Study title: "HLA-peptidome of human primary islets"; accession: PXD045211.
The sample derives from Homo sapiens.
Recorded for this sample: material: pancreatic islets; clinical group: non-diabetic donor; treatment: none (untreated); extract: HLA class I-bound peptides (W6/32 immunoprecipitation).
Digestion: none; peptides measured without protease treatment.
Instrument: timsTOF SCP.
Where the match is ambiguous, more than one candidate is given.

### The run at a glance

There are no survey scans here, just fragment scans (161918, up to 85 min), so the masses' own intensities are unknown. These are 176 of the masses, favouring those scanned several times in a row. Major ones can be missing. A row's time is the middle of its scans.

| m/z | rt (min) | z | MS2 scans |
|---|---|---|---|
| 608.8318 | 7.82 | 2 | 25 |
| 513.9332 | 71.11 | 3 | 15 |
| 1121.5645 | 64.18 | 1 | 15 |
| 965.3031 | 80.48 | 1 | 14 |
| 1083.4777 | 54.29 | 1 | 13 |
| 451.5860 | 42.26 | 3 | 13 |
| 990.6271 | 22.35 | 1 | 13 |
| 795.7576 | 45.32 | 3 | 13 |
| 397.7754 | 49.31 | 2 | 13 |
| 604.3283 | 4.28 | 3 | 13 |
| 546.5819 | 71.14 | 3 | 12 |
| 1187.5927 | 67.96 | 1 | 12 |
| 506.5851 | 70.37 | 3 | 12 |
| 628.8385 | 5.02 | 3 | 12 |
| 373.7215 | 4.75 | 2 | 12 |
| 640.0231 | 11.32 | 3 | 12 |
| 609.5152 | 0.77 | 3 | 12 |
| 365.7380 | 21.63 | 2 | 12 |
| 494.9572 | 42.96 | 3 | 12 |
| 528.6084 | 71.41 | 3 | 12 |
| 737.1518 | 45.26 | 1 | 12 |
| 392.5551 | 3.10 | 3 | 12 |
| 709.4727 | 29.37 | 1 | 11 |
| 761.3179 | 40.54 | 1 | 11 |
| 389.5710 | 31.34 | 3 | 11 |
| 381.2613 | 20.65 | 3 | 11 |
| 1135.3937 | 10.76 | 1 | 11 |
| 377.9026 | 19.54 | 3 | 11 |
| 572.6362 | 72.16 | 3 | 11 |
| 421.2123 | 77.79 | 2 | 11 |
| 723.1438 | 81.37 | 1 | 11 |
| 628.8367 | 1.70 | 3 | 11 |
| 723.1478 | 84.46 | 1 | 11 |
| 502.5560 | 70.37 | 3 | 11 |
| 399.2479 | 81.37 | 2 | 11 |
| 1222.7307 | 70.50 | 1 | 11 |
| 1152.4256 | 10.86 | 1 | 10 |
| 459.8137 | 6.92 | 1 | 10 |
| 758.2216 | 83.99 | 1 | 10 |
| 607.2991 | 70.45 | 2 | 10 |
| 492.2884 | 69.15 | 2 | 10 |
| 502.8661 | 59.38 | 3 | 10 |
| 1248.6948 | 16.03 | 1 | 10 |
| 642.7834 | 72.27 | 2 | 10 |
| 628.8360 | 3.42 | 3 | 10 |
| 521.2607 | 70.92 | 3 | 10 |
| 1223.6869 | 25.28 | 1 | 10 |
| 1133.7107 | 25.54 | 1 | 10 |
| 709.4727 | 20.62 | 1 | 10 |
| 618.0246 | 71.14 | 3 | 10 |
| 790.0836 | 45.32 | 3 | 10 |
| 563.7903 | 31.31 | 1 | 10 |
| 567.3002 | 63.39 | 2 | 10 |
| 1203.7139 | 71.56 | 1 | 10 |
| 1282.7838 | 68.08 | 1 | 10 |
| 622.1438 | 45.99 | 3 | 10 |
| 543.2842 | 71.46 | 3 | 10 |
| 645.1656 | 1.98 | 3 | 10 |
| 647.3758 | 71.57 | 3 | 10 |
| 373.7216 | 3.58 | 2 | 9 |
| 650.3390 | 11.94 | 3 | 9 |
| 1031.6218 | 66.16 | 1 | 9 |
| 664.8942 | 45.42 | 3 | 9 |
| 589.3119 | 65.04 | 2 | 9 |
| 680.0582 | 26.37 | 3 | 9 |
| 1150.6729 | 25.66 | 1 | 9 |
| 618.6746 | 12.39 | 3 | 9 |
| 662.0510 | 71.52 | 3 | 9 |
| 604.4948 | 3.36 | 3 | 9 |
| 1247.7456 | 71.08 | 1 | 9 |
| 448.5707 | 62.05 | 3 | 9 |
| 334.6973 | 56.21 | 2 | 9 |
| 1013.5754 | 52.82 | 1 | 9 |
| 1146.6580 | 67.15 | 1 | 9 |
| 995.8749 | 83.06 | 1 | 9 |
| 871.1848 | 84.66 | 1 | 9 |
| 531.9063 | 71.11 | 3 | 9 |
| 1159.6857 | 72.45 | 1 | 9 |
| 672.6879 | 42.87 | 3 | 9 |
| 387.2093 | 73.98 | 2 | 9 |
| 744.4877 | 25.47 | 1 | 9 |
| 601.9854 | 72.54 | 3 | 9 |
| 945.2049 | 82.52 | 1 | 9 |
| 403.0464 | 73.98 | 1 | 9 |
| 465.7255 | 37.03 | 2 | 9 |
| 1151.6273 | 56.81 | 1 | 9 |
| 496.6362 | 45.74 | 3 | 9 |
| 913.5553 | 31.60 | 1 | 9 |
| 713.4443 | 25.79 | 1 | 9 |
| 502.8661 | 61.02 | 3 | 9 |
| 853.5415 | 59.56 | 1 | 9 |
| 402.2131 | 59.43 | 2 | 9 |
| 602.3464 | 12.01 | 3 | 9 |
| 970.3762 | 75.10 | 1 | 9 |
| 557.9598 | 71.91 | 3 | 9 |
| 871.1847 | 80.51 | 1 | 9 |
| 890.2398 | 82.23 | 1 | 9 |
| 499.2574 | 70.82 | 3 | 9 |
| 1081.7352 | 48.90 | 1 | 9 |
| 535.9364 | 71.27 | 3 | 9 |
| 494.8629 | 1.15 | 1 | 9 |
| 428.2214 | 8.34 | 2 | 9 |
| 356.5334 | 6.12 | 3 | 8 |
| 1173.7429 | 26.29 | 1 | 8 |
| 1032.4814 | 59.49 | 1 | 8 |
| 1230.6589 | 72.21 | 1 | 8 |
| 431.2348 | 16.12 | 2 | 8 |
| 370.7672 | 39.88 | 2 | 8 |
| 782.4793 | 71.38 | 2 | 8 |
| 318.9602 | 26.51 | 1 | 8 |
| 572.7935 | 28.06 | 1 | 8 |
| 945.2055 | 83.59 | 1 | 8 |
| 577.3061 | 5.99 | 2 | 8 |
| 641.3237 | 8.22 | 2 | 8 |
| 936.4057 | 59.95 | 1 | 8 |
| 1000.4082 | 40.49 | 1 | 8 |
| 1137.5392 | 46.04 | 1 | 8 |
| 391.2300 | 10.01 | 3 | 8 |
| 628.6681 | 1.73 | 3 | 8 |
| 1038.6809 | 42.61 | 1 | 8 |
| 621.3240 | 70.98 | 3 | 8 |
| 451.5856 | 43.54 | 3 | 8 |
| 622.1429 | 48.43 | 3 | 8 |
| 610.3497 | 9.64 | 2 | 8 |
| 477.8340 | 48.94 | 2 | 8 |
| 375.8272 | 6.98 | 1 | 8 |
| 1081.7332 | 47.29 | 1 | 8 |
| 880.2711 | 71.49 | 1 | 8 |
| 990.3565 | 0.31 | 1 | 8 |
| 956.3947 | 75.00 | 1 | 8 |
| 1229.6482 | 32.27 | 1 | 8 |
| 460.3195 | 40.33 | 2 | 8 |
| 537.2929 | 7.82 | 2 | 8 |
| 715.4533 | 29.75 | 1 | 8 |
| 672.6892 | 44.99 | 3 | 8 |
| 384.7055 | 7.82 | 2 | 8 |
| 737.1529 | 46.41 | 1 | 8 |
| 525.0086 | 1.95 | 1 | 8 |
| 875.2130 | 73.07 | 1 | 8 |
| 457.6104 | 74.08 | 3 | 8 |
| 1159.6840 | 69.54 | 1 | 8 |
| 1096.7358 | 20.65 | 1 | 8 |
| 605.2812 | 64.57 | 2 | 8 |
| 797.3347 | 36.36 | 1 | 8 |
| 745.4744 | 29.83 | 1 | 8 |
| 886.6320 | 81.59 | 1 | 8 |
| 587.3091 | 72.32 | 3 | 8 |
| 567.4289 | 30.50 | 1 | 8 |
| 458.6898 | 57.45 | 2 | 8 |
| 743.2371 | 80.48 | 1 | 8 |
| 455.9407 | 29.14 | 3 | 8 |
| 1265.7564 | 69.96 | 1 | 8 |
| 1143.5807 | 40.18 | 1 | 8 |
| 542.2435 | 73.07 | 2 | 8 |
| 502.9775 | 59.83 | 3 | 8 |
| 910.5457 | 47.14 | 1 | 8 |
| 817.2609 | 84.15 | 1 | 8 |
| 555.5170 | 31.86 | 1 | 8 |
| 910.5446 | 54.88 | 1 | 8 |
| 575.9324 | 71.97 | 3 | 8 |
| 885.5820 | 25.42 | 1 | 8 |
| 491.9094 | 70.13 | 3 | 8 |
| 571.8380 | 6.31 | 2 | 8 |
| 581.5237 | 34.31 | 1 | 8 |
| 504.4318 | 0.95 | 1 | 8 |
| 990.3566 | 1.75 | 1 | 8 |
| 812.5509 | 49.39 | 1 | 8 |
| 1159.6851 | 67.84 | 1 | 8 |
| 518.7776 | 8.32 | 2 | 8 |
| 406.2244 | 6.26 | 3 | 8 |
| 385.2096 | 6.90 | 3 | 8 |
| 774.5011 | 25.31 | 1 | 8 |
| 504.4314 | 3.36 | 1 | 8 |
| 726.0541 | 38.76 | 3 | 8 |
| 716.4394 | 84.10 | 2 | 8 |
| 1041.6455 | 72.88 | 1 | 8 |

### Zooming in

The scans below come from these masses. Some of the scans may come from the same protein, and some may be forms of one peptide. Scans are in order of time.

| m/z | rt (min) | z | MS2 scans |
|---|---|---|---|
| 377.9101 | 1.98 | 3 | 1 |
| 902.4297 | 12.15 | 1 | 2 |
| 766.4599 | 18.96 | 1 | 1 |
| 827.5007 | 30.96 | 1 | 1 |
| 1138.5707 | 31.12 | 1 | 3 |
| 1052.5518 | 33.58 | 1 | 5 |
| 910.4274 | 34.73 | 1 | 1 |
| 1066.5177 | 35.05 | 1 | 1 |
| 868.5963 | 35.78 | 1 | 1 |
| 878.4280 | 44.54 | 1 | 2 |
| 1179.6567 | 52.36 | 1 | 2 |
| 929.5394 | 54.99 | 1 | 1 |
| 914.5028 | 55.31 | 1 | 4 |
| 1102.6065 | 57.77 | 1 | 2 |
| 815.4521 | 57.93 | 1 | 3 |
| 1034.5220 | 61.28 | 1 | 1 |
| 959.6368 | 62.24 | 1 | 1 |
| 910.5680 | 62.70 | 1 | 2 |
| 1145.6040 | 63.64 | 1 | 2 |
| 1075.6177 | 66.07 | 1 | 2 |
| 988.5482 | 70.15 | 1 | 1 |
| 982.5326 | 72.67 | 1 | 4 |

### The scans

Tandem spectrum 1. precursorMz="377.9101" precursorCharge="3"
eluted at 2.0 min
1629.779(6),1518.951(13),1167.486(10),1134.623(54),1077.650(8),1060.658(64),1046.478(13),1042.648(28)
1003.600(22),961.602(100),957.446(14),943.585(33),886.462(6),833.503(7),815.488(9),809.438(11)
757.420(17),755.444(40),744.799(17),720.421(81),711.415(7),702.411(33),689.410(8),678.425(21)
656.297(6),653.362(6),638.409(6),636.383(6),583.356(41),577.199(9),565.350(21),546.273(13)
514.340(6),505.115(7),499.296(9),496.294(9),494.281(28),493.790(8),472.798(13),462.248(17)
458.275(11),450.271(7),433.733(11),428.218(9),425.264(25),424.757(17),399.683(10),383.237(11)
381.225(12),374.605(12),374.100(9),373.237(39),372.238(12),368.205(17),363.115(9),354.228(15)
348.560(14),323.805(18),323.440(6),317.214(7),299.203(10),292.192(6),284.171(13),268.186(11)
Interpretation: AVIKHSLVHK (confidence 99%)
From: Pumilio homolog 3 (PUM3, Q15397)
Interpreted peaks: 284.17 [y2+]; 292.19 [y5++]; 354.23 [y9+++]; 372.24 [p-NH3+++]; 383.24 [y3+]; 424.76 [b8++]; 472.80 [y8-NH3++]; 565.35 [y5-H2O+]; 583.36 [y5+]; 636.38 [b6+]; 702.41 [y6-H2O+]; 720.42 [y6+]; 943.59 [y8-H2O+]; 961.60 [y8+]; 1042.65 [y9-H2O+]; 1060.66 [y9+]

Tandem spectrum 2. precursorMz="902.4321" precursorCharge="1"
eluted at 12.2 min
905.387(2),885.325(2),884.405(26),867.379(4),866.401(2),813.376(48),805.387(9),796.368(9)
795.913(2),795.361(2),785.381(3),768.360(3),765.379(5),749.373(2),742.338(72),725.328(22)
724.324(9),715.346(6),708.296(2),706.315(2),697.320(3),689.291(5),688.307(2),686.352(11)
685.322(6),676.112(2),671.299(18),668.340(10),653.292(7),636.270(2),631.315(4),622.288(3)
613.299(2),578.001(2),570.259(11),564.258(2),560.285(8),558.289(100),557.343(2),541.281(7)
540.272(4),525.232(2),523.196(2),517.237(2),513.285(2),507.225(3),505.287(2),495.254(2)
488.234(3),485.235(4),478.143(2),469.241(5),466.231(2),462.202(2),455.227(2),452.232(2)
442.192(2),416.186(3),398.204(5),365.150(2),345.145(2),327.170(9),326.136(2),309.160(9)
Interpretation: SEQPQTAAA (confidence 99%)
From: V-type proton ATPase subunit H (ATP6V1H, Q9UI12)
Interpreted peaks: 309.16 [PQT-H2O internal]; 327.17 [PQT internal]; 345.15 [b3+]; 398.20 [PQTA internal]; 442.19 [b4+]; 455.23 [QPQT internal]; 469.24 [PQTAA internal]; 540.27 [y6-H2O+]; 558.29 [y6+]; 570.26 [b5+]; 653.29 [b6-H2O+]; 668.34 [y7-H2O+]; 671.30 [b6+]; 686.35 [y7+]; 724.32 [b7-H2O+]; 725.33 [b7-NH3+]; 742.34 [b7+]; 785.38 [a8+]; 795.36 [b8-H2O+]; 796.37 [b8-NH3+]; 813.38 [b8+]; 884.41 [p-H2O+]

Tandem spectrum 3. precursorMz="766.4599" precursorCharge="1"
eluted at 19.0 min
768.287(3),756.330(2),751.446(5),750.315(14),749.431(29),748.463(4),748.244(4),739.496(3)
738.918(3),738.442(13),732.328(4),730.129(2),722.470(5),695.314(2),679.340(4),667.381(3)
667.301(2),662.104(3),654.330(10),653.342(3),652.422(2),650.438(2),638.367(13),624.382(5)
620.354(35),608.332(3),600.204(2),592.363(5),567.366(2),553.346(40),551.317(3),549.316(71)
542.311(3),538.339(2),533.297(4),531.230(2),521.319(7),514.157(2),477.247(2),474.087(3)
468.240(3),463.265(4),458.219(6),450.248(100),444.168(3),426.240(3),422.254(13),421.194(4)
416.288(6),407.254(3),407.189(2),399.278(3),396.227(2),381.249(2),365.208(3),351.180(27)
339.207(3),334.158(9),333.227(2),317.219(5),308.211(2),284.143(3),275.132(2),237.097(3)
Interpretation: NVHVVAK (confidence 50%) / GVGHVVAK (confidence 40%)
Interpreted peaks (top candidate): 317.22 [y3+]; 351.18 [b3+]; 416.29 [y4+]; 422.25 [a4+]; 450.25 [b4+]; 521.32 [a5+]; 549.32 [b5+]; 553.35 [y5+]; 592.36 [a6+]; 620.35 [b6+]; 652.42 [y6+]; 749.43 [p-NH3+]

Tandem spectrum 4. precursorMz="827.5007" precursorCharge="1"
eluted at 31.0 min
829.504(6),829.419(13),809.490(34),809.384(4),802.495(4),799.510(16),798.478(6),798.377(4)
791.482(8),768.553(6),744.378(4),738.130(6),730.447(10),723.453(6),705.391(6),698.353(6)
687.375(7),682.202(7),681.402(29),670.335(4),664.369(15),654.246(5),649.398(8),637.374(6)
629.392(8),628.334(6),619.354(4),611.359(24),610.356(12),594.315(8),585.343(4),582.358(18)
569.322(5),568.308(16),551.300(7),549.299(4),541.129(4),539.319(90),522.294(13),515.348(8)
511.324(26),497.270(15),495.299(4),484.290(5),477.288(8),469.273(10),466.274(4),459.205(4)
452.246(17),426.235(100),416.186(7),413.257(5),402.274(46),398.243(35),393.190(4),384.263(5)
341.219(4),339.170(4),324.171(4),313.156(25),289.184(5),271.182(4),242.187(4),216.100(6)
Interpretation: PTNIIAAK (confidence 80%) / TNPIIAKA (confidence 20%)
From: V-type proton ATPase subunit H (ATP6V1H, Q9UI12), if the peptide is right
Interpreted peaks (top candidate): 216.10 [TN internal]; 289.18 [y3+]; 313.16 [b3+]; 341.22 [NII internal]; 384.26 [y4-H2O+]; 398.24 [a4+]; 402.27 [y4+]; 426.24 [b4+]; 511.32 [a5+]; 515.35 [y5+]; 522.29 [b5-NH3+]; 539.32 [b5+]; 582.36 [a6+]; 610.36 [b6+]; 629.39 [y6+]; 664.37 [b7-NH3+]; 681.40 [b7+]; 730.45 [y7+]; 809.49 [p-H2O+]

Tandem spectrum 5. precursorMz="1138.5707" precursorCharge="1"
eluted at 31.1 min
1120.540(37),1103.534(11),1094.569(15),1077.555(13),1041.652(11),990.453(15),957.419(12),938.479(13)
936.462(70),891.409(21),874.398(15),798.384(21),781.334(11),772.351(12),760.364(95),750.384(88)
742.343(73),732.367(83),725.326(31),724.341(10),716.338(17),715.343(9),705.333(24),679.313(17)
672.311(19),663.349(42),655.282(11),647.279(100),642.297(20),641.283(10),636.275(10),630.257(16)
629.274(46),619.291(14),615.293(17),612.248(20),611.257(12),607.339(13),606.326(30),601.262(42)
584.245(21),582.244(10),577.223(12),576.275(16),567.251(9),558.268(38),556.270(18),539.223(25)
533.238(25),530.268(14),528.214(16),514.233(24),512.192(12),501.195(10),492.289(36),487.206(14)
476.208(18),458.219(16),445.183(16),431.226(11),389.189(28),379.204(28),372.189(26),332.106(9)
Interpretation: TTWSGNIMTK (confidence 99%)
From: Endogenous retrovirus group 3 member 1 Env polyprotein (ERV3-1, Q14264)
Interpreted peaks: 372.19 [SGNI internal]; 379.20 [y3+]; 389.19 [b3+]; 445.18 [WSGN internal]; 476.21 [b4+]; 492.29 [y4+]; 533.24 [b5+]; 606.33 [y5+]; 607.34 [y5+ isotope]; 619.29 [a6+]; 629.27 [b6-H2O+]; 630.26 [b6-NH3+]; 647.28 [b6+]; 663.35 [y6+]; 732.37 [y7-H2O+]; 742.34 [b7-H2O+]; 750.38 [y7+]; 760.36 [b7+]; 874.40 [b8-NH3+]; 891.41 [b8+]; 936.46 [y8+]; 1120.54 [p-H2O+]

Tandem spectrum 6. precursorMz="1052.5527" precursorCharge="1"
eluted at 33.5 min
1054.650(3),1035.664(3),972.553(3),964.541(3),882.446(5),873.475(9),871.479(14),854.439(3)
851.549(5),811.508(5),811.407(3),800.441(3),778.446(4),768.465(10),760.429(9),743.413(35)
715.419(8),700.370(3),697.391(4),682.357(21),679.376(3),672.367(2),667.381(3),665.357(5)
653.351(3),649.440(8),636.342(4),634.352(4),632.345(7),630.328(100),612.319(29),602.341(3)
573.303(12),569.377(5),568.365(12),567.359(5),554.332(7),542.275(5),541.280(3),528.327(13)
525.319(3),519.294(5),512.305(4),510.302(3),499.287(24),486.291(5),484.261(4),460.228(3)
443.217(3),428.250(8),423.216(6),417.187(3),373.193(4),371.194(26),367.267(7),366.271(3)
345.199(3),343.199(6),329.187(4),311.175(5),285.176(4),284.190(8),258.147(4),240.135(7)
Interpretation: AVAEKMLQY (confidence 99%)
From: StAR-related lipid transfer protein 5 (STARD5, Q9NSY2)
Interpreted peaks: 240.14 [EK-H2O internal]; 258.15 [EK internal]; 311.18 [AEK-H2O internal]; 329.19 [AEK internal]; 343.20 [a4+]; 371.19 [b4+]; 373.19 [MLQ internal]; 423.22 [y3+]; 428.25 [VAEK internal]; 460.23 [AEKM internal]; 499.29 [b5+]; 602.34 [a6+]; 612.32 [b6-H2O+]; 630.33 [b6+]; 682.36 [y5+]; 715.42 [a7+]; 743.41 [b7+]; 811.41 [y6+]; 854.44 [b8-NH3+]; 871.48 [b8+]; 882.45 [y7+]

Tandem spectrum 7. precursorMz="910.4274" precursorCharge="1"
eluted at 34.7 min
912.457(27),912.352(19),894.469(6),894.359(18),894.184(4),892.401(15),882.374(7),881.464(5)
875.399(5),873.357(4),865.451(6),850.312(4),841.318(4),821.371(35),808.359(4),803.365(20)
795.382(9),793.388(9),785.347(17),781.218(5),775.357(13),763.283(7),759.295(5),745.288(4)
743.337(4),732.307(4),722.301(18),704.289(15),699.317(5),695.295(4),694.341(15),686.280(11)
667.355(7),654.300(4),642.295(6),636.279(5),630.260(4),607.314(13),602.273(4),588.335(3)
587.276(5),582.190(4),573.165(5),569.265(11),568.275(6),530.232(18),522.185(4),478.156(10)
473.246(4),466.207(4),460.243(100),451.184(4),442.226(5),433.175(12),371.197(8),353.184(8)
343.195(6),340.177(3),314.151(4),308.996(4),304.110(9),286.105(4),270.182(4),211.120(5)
Interpretation: SESFPSSVA (confidence 99%)
From: Cyclin-dependent kinase 13 (CDK13, Q14004)
Interpreted peaks: 304.11 [b3+]; 371.20 [PSSV internal]; 433.18 [b4-H2O+]; 442.23 [y5-H2O+]; 451.18 [b4+]; 460.24 [y5+]; 530.23 [b5-H2O+]; 607.31 [y6+]; 694.34 [y7+]; 704.29 [b7-H2O+]; 722.30 [b7+]; 803.37 [b8-H2O+]; 821.37 [b8+]; 892.40 [p-H2O+]

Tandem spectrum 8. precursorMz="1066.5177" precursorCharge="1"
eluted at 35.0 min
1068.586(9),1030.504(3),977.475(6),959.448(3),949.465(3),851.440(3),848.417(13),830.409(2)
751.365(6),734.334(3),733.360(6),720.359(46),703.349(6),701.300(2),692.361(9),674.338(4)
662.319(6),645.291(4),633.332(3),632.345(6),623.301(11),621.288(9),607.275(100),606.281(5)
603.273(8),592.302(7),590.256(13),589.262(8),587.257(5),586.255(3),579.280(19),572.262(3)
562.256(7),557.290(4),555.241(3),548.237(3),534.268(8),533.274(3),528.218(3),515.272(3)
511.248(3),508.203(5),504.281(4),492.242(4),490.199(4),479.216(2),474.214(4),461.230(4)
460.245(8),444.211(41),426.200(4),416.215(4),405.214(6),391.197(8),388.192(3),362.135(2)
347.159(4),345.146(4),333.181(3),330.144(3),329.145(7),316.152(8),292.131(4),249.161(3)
Interpretation: SEVQYIQEA (confidence 99%)
From: Tuftelin (TUFT1, Q9NNX1)
Interpreted peaks: 292.13 [QY internal]; 316.15 [b3+]; 329.15 [y3-H2O+]; 330.14 [y3-H2O+ isotope]; 347.16 [y3+]; 391.20 [VQY internal]; 405.21 [QYI internal]; 416.22 [a4+]; 426.20 [b4-H2O+]; 444.21 [b4+]; 460.25 [y4+]; 504.28 [VQYI internal]; 533.27 [QYIQ internal]; 579.28 [a5+]; 589.26 [b5-H2O+]; 606.28 [y5-NH3+]; 607.28 [b5+]; 623.30 [y5+]; 692.36 [a6+]; 720.36 [b6+]; 733.36 [y6-H2O+]; 734.33 [y6-NH3+]; 751.37 [y6+]; 830.41 [b7-H2O+]; 848.42 [b7+]; 959.45 [b8-H2O+]

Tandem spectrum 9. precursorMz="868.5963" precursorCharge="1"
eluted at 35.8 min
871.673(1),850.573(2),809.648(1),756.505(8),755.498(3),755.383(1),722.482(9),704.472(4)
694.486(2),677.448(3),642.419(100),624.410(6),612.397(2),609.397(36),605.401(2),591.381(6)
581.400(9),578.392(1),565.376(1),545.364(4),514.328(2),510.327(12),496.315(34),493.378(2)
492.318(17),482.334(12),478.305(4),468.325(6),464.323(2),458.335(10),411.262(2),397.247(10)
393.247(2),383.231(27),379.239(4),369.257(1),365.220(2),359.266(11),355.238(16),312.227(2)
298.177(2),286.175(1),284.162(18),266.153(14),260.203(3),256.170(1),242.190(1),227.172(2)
Interpretation: LLPSVVLK (confidence 99%)
From: Proheparin-binding EGF-like growth factor (HBEGF, Q99075)
Interpreted peaks: 227.17 [b2+]; 242.19 [y2-H2O+]; 260.20 [y2+]; 266.15 [PSV-H2O internal]; 284.16 [PSV internal]; 286.18 [SVV internal]; 298.18 [LPS internal]; 312.23 [VVL internal]; 359.27 [y3+]; 383.23 [PSVV internal]; 393.25 [b4-H2O+]; 397.25 [LPSV internal]; 411.26 [b4+]; 458.34 [y4+]; 482.33 [a5+]; 492.32 [b5-H2O+]; 496.32 [PSVVL internal]; 510.33 [b5+]; 545.36 [y5+]; 581.40 [a6+]; 591.38 [b6-H2O+]; 609.40 [b6+]; 624.41 [y6-H2O+]; 642.42 [y6+]; 694.49 [a7+]; 704.47 [b7-H2O+]; 722.48 [b7+]; 755.50 [y7+]; 850.57 [p-H2O+]

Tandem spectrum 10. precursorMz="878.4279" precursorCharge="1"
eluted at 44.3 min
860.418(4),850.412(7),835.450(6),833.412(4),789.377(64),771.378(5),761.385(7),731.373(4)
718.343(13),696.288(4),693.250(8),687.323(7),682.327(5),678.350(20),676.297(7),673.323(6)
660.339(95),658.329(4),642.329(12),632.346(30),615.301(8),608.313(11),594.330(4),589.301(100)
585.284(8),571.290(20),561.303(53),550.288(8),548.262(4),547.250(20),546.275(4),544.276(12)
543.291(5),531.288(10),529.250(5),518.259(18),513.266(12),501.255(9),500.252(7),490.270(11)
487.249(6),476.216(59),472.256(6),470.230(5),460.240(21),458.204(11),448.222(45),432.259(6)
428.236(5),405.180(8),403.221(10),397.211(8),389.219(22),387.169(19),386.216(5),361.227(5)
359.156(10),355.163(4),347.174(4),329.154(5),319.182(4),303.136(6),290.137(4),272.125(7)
Interpretation: AEAGFLAEA (confidence 70%) / AEGAFLAEA (confidence 25%)
From: Transketolase (TKT, P29401), if the peptide is right
Interpreted peaks (top candidate): 272.13 [b3+]; 290.14 [y3+]; 389.22 [AGFL internal]; 403.22 [y4+]; 405.18 [EAGF internal]; 448.22 [a5+]; 458.20 [b5-H2O+]; 476.22 [b5+]; 550.29 [y5+]; 561.30 [a6+]; 571.29 [b6-H2O+]; 589.30 [b6+]; 632.35 [a7+]; 642.33 [b7-H2O+]; 660.34 [b7+]; 678.35 [y7+]; 761.39 [a8+]; 771.38 [b8-H2O+]; 789.38 [b8+]; 860.42 [p-H2O+]

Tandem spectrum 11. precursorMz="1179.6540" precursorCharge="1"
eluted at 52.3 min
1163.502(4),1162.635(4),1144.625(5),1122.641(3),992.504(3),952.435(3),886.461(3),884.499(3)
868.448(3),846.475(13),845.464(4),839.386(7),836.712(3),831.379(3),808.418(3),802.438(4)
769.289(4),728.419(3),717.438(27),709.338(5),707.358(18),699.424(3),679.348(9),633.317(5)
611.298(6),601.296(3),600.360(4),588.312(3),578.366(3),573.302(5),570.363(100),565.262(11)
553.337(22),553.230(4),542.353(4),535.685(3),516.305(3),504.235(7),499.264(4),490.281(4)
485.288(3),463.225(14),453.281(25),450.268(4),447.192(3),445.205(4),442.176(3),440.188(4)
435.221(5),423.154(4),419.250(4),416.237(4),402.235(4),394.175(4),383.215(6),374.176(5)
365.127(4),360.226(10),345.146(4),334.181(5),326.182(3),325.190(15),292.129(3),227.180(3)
Interpretation: GLYEFPLNKV (confidence 99%)
From: tRNA (adenine(58)-N(1))-methyltransferase non-catalytic subunit TRM6 (TRMT6, Q9UJA5)
Interpreted peaks: 325.19 [PLN internal]; 334.18 [b3+]; 360.23 [y3+]; 374.18 [EFP internal]; 440.19 [YEF internal]; 453.28 [PLNK internal]; 463.23 [b4+]; 553.34 [y5-NH3+]; 570.36 [y5+]; 679.35 [a6+]; 707.36 [b6+]; 717.44 [y6+]; 802.44 [b7-H2O+]; 846.48 [y7+]; 992.50 [y8-NH3+]; 1122.64 [y9+]; 1162.64 [p-NH3+]

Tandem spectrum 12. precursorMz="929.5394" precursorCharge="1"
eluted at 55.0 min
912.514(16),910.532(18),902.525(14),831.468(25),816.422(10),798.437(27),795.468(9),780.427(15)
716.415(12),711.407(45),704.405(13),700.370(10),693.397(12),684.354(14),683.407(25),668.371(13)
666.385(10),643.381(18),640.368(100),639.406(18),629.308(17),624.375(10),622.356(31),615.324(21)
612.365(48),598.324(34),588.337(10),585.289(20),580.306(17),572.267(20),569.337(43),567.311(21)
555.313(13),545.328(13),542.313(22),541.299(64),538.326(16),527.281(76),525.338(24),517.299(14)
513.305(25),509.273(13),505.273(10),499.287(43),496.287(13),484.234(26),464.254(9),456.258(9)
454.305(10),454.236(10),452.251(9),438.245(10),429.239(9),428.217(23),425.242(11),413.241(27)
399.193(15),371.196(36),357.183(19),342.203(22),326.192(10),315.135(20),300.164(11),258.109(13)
Interpretation: LLDAAGVASL (confidence 99%)
From: 60 kDa heat shock protein, mitochondrial (HSPD1, P10809)
Interpreted peaks: 258.11 [DAA internal]; 315.14 [DAAG internal]; 342.20 [b3+]; 371.20 [LDAA internal]; 413.24 [b4+]; 499.29 [y6-H2O+]; 513.31 [a6+]; 517.30 [y6+]; 541.30 [b6+]; 588.34 [y7+]; 612.37 [a7+]; 622.36 [b7-H2O+]; 640.37 [b7+]; 683.41 [a8+]; 693.40 [b8-H2O+]; 711.41 [b8+]; 780.43 [b9-H2O+]; 798.44 [b9+]; 912.51 [p-NH3+]

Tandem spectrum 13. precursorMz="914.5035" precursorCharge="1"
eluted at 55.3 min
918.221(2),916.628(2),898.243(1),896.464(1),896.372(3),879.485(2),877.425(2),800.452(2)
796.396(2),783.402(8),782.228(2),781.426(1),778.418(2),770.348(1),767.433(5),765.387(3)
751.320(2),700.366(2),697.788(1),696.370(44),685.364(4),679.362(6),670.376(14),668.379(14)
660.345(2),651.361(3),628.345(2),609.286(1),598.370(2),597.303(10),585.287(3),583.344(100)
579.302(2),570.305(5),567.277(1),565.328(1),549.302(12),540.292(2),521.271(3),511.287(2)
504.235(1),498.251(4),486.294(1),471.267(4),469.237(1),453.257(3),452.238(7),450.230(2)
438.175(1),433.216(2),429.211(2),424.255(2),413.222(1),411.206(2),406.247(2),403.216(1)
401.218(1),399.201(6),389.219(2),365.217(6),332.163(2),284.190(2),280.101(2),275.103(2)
Interpretation: FPSPPAVSI (confidence 99%)
From: Pogo transposable element with ZNF domain (POGZ, Q7Z3K3)
Interpreted peaks: 332.16 [b3+]; 365.22 [PPAV internal]; 401.22 [a4+]; 411.21 [b4-H2O+]; 429.21 [b4+]; 450.23 [PSPPA internal]; 486.29 [y5+]; 549.30 [PSPPAV internal]; 565.33 [y6-H2O+]; 583.34 [y6+]; 597.30 [b6+]; 668.38 [a7+]; 670.38 [y7+]; 696.37 [b7+]; 765.39 [b8-H2O+]; 767.43 [y8+]; 783.40 [b8+]

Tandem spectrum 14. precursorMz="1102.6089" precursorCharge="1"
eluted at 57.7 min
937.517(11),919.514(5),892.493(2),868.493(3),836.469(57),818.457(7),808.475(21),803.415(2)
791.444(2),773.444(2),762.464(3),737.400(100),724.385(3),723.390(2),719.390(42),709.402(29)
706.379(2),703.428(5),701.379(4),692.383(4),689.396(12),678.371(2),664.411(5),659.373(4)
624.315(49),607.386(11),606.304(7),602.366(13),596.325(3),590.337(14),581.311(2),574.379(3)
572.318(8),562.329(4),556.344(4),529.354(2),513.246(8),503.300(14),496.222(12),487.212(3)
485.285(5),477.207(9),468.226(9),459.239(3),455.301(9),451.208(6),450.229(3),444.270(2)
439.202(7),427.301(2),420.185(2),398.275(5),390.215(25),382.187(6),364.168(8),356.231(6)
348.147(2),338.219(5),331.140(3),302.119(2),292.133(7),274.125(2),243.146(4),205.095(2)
Interpretation: FSFGGKLVTF (confidence 99%)
From: Protein transport protein Sec31A (SEC31A, O94979)
Interpreted peaks: 205.10 [FG internal]; 243.15 [GGK internal]; 274.13 [SFG-H2O internal]; 292.13 [SFG internal]; 356.23 [GGKL internal]; 390.22 [FGGK internal]; 398.28 [GKLV internal]; 439.20 [b4+]; 468.23 [a5+]; 496.22 [b5+]; 596.33 [a6+]; 606.30 [b6-H2O+]; 607.39 [y5+]; 624.32 [b6+]; 664.41 [y6+]; 703.43 [y7-H2O+]; 709.40 [a7+]; 719.39 [b7-H2O+]; 737.40 [b7+]; 808.48 [a8+]; 818.46 [b8-H2O+]; 836.47 [b8+]; 868.49 [y8+]; 919.51 [b9-H2O+]; 937.52 [b9+]

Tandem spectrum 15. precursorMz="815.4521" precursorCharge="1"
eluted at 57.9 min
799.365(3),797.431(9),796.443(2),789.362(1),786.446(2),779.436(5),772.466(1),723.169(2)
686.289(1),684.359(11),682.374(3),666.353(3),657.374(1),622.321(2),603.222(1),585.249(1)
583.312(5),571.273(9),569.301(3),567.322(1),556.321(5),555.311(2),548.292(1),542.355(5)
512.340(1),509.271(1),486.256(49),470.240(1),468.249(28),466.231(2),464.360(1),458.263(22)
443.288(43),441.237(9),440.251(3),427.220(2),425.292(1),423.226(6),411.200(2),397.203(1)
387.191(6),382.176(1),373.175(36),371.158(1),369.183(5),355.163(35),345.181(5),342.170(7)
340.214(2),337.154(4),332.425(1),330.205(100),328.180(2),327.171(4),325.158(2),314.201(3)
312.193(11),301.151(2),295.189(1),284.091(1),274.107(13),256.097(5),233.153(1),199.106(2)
Interpretation: DGTVLPTL (confidence 95%)
From: Pogo transposable element with ZNF domain (POGZ, Q7Z3K3)
Interpreted peaks: 199.11 [PT internal]; 233.15 [y2+]; 274.11 [b3+]; 312.19 [y3-H2O+]; 330.21 [y3+]; 345.18 [a4+]; 355.16 [b4-H2O+]; 373.18 [b4+]; 443.29 [y4+]; 458.26 [a5+]; 468.25 [b5-H2O+]; 486.26 [b5+]; 542.36 [y5+]; 555.31 [a6+]; 583.31 [b6+]; 666.35 [b7-H2O+]; 684.36 [b7+]; 797.43 [p-H2O+]

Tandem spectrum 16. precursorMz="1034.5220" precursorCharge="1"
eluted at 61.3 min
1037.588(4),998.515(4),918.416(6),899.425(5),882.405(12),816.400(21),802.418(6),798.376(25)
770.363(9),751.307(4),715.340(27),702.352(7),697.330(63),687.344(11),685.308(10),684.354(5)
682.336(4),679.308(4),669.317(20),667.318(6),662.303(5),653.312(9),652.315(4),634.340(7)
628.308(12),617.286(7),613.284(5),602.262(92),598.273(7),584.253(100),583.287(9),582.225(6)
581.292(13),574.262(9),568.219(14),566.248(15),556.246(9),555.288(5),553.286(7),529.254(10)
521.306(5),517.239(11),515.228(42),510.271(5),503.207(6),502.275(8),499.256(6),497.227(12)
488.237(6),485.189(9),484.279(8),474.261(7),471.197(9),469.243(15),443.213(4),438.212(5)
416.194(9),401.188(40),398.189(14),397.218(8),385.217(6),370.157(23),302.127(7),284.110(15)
Interpretation: DVWNSITTV (confidence 99%)
From: Ectoderm-neural cortex protein 1 (ENC1, O14682)
Interpreted peaks: 401.19 [b3+]; 497.23 [b4-H2O+]; 502.28 [y5-H2O+]; 515.23 [b4+]; 574.26 [a5+]; 584.25 [b5-H2O+]; 602.26 [b5+]; 634.34 [y6+]; 687.34 [a6+]; 697.33 [b6-H2O+]; 715.34 [b6+]; 798.38 [b7-H2O+]; 802.42 [y7-H2O+]; 816.40 [b7+]; 899.43 [b8-H2O+]

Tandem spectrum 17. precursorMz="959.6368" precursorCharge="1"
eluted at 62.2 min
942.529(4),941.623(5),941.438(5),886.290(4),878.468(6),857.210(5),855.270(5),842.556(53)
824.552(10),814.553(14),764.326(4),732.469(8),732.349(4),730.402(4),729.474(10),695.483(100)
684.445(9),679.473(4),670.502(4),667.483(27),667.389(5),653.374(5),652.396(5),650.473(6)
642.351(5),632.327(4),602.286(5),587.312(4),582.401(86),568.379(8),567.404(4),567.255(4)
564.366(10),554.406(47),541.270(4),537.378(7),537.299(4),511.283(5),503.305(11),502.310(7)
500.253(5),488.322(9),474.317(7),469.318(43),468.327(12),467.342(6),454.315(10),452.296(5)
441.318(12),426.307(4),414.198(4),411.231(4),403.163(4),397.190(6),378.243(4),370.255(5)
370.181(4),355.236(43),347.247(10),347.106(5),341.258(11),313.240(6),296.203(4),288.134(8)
Interpretation: KVLGALLFV (confidence 98%)
From: Trafficking protein particle complex subunit 5 (TRAPPC5, Q8IUR0)
Interpreted peaks: 341.26 [b3+]; 355.24 [LGAL internal]; 378.24 [y3+]; 441.32 [a5+]; 452.30 [b5-NH3+]; 469.32 [b5+]; 554.41 [a6+]; 582.40 [b6+]; 667.48 [a7+]; 695.48 [b7+]; 732.47 [y7+]; 814.55 [a8+]; 824.55 [b8-H2O+]; 842.56 [b8+]; 941.62 [p-H2O+]

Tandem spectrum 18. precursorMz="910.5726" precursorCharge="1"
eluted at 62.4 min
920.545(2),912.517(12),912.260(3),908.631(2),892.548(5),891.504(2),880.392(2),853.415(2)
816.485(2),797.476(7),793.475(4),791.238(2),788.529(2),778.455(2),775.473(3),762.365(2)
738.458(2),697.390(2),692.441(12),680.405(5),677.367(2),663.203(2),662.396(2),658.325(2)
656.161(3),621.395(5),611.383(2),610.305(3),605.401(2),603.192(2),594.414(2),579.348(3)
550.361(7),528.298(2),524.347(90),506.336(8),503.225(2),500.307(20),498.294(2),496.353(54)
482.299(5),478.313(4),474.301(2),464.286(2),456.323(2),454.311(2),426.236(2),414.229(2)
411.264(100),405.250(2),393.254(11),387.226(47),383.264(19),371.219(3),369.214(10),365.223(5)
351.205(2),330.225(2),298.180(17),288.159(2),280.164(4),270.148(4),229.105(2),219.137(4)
Interpretation: IPSLLPATV (confidence 99%)
From: Liprin-beta-1 (PPFIBP1, Q86W92)
Interpreted peaks: 219.14 [y2+]; 270.15 [PAT internal]; 298.18 [b3+]; 369.21 [y4-H2O+]; 383.26 [a4+]; 387.23 [y4+]; 393.25 [b4-H2O+]; 411.26 [b4+]; 482.30 [y5-H2O+]; 496.35 [a5+]; 500.31 [y5+]; 506.34 [b5-H2O+]; 524.35 [b5+]; 579.35 [PSLLPA internal]; 621.40 [b6+]; 692.44 [b7+]; 775.47 [b8-H2O+]; 793.48 [b8+]; 797.48 [y8+]; 892.55 [p-H2O+]

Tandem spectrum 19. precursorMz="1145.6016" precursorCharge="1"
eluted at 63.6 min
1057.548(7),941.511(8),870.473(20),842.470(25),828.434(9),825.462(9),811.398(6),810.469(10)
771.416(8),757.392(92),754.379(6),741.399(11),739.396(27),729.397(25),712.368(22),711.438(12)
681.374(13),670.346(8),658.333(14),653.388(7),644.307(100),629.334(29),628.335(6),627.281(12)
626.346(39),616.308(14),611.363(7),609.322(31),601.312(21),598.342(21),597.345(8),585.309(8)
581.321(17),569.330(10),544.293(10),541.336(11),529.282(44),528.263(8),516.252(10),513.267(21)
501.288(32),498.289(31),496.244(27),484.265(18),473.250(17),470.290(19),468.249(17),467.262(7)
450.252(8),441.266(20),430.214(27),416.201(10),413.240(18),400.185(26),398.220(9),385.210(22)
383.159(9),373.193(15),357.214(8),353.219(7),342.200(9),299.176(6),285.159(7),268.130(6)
Interpretation: MLQGVDLLADA (confidence 99%)
From: 60 kDa heat shock protein, mitochondrial (HSPD1, P10809)
Interpreted peaks: 285.16 [QGV internal]; 299.18 [LQG internal]; 342.20 [DLL internal]; 373.19 [b3+]; 385.21 [GVDL internal]; 400.19 [QGVD internal]; 413.24 [DLLA internal]; 430.21 [b4+]; 441.27 [VDLL internal]; 501.29 [a5+]; 529.28 [b5+]; 616.31 [a6+]; 627.28 [b6-NH3+]; 644.31 [b6+]; 729.40 [a7+]; 757.39 [b7+]; 842.47 [a8+]; 870.47 [b8+]; 941.51 [b9+]

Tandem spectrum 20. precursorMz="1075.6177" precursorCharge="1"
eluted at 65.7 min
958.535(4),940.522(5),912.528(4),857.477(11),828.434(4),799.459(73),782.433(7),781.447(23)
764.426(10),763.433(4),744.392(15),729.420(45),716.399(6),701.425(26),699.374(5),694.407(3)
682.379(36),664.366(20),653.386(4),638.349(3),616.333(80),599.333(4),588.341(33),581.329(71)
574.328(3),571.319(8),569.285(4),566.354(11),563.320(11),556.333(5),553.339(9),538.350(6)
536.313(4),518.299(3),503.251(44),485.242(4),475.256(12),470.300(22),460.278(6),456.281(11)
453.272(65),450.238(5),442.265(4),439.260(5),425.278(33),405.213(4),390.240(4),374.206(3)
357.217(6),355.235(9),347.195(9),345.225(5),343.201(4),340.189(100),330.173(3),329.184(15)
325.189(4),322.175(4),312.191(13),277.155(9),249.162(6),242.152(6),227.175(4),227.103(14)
Interpretation: YLPELLQTV (confidence 99%)
From: Ectoderm-neural cortex protein 1 (ENC1, O14682)
Interpreted peaks: 249.16 [a2+]; 277.16 [b2+]; 322.18 [LPE-H2O internal]; 325.19 [LQT-H2O internal]; 329.18 [y3-H2O+]; 340.19 [LPE internal]; 343.20 [LQT internal]; 347.20 [y3+]; 355.24 [LLQ internal]; 374.21 [b3+]; 442.27 [y4-H2O+]; 453.27 [LPEL internal]; 456.28 [LLQT internal]; 460.28 [y4+]; 475.26 [a4+]; 485.24 [b4-H2O+]; 503.25 [b4+]; 556.33 [y5-NH3+]; 581.33 [PELLQ internal]; 588.34 [a5+]; 616.33 [b5+]; 682.38 [PELLQT internal]; 701.43 [a6+]; 729.42 [b6+]; 781.45 [y7-H2O+]; 782.43 [y7-NH3+]; 799.46 [y7+]; 857.48 [b7+]; 940.52 [b8-H2O+]; 958.54 [b8+]

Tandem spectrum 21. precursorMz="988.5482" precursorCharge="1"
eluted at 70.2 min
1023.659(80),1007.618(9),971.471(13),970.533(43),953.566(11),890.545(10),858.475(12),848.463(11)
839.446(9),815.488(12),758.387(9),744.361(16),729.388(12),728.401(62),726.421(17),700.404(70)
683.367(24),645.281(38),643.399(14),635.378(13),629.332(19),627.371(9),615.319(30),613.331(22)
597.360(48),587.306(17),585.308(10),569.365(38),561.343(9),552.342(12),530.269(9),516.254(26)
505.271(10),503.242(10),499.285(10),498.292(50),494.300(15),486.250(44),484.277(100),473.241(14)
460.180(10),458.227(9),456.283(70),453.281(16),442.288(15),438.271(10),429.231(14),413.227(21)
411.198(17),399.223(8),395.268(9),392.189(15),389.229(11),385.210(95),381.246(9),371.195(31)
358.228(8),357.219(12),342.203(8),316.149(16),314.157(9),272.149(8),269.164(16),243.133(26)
Interpretation: VLDGVLMEL (confidence 90%)
From: Malate dehydrogenase, cytoplasmic (MDH1, P40925)
Interpreted peaks: 243.13 [y2-H2O+]; 357.22 [a4+]; 385.21 [b4+]; 392.19 [y3+]; 456.28 [a5+]; 473.24 [VLME internal]; 484.28 [b5+]; 505.27 [y4+]; 569.37 [a6+]; 597.36 [b6+]; 700.40 [a7+]; 728.40 [b7+]; 758.39 [y7-H2O+]; 839.45 [b8-H2O+]; 970.53 [p-H2O+]

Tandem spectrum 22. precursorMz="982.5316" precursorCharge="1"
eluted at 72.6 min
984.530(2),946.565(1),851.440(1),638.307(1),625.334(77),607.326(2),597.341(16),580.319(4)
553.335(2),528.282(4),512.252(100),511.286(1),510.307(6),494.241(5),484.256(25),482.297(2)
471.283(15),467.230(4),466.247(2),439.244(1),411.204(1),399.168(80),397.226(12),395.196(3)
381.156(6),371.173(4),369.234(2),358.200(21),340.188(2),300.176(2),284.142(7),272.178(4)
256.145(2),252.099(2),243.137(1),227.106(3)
Interpretation: DPWLLPEI (confidence 99%)
From: Protein mono-ADP-ribosyltransferase PARP12 (PARP12, Q9H0J9)
Interpreted peaks: 227.11 [PE internal]; 243.14 [y2-H2O+]; 256.15 [PW-CO internal]; 272.18 [WL-CO internal]; 284.14 [PW internal]; 300.18 [WL internal]; 340.19 [y3-H2O+]; 358.20 [y3+]; 371.17 [a3+]; 397.23 [PWL internal]; 399.17 [b3+]; 471.28 [y4+]; 484.26 [a4+]; 494.24 [b4-H2O+]; 510.31 [PWLL internal]; 512.25 [b4+]; 597.34 [a5+]; 607.33 [b5-H2O+]; 625.33 [b5+]; 851.44 [b7+]

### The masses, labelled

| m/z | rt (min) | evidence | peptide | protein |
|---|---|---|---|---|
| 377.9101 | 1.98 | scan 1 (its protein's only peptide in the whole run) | AVIKHSLVHK | PUM3 (rests on one peptide) |
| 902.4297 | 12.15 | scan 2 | SEQPQTAAA | ATP6V1H |
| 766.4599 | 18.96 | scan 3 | NVHVVAK (uncertain) | - |
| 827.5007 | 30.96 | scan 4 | PTNIIAAK (uncertain) | ATP6V1H, if the peptide is right |
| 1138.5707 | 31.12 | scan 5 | TTWSGNIMTK | ERV3-1 |
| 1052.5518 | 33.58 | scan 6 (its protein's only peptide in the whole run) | AVAEKMLQY | STARD5 (rests on one peptide) |
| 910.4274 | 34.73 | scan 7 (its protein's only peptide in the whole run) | SESFPSSVA | CDK13 (rests on one peptide) |
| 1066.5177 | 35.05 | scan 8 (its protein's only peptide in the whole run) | SEVQYIQEA | TUFT1 (rests on one peptide) |
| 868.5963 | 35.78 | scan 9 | LLPSVVLK | HBEGF |
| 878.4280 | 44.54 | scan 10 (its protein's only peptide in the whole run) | AEAGFLAEA (uncertain) | TKT, if the peptide is right (rests on one peptide) |
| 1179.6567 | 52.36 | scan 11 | GLYEFPLNKV | TRMT6 |
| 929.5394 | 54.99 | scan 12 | LLDAAGVASL | HSPD1 |
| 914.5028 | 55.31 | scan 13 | FPSPPAVSI | POGZ |
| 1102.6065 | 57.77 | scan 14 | FSFGGKLVTF | SEC31A |
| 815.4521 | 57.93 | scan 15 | DGTVLPTL | POGZ |
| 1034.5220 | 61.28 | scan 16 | DVWNSITTV | ENC1 |
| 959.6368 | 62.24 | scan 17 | KVLGALLFV | TRAPPC5 |
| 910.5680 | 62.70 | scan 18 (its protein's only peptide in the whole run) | IPSLLPATV | PPFIBP1 (rests on one peptide) |
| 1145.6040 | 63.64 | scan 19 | MLQGVDLLADA | HSPD1 |
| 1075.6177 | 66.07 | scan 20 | YLPELLQTV | ENC1 |
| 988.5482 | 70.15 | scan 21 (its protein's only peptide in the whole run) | VLDGVLMEL | MDH1 (rests on one peptide) |
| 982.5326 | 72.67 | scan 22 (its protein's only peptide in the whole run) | DPWLLPEI | PARP12 (rests on one peptide) |

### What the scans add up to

- Scans 12 and 19: 2 peptides of 60 kDa heat shock protein, mitochondrial (HSPD1, P10809). These scans cover residues 40-50 and 529-538 of its 573 residues.
- Scans 13 and 15: 2 peptides of Pogo transposable element with ZNF domain (POGZ, Q7Z3K3). These scans cover residues 290-298 and 1166-1173 of its 1410 residues.
- Scans 16 and 20: 2 peptides of Ectoderm-neural cortex protein 1 (ENC1, O14682). These scans cover residues 228-236 and 563-571 of its 589 residues.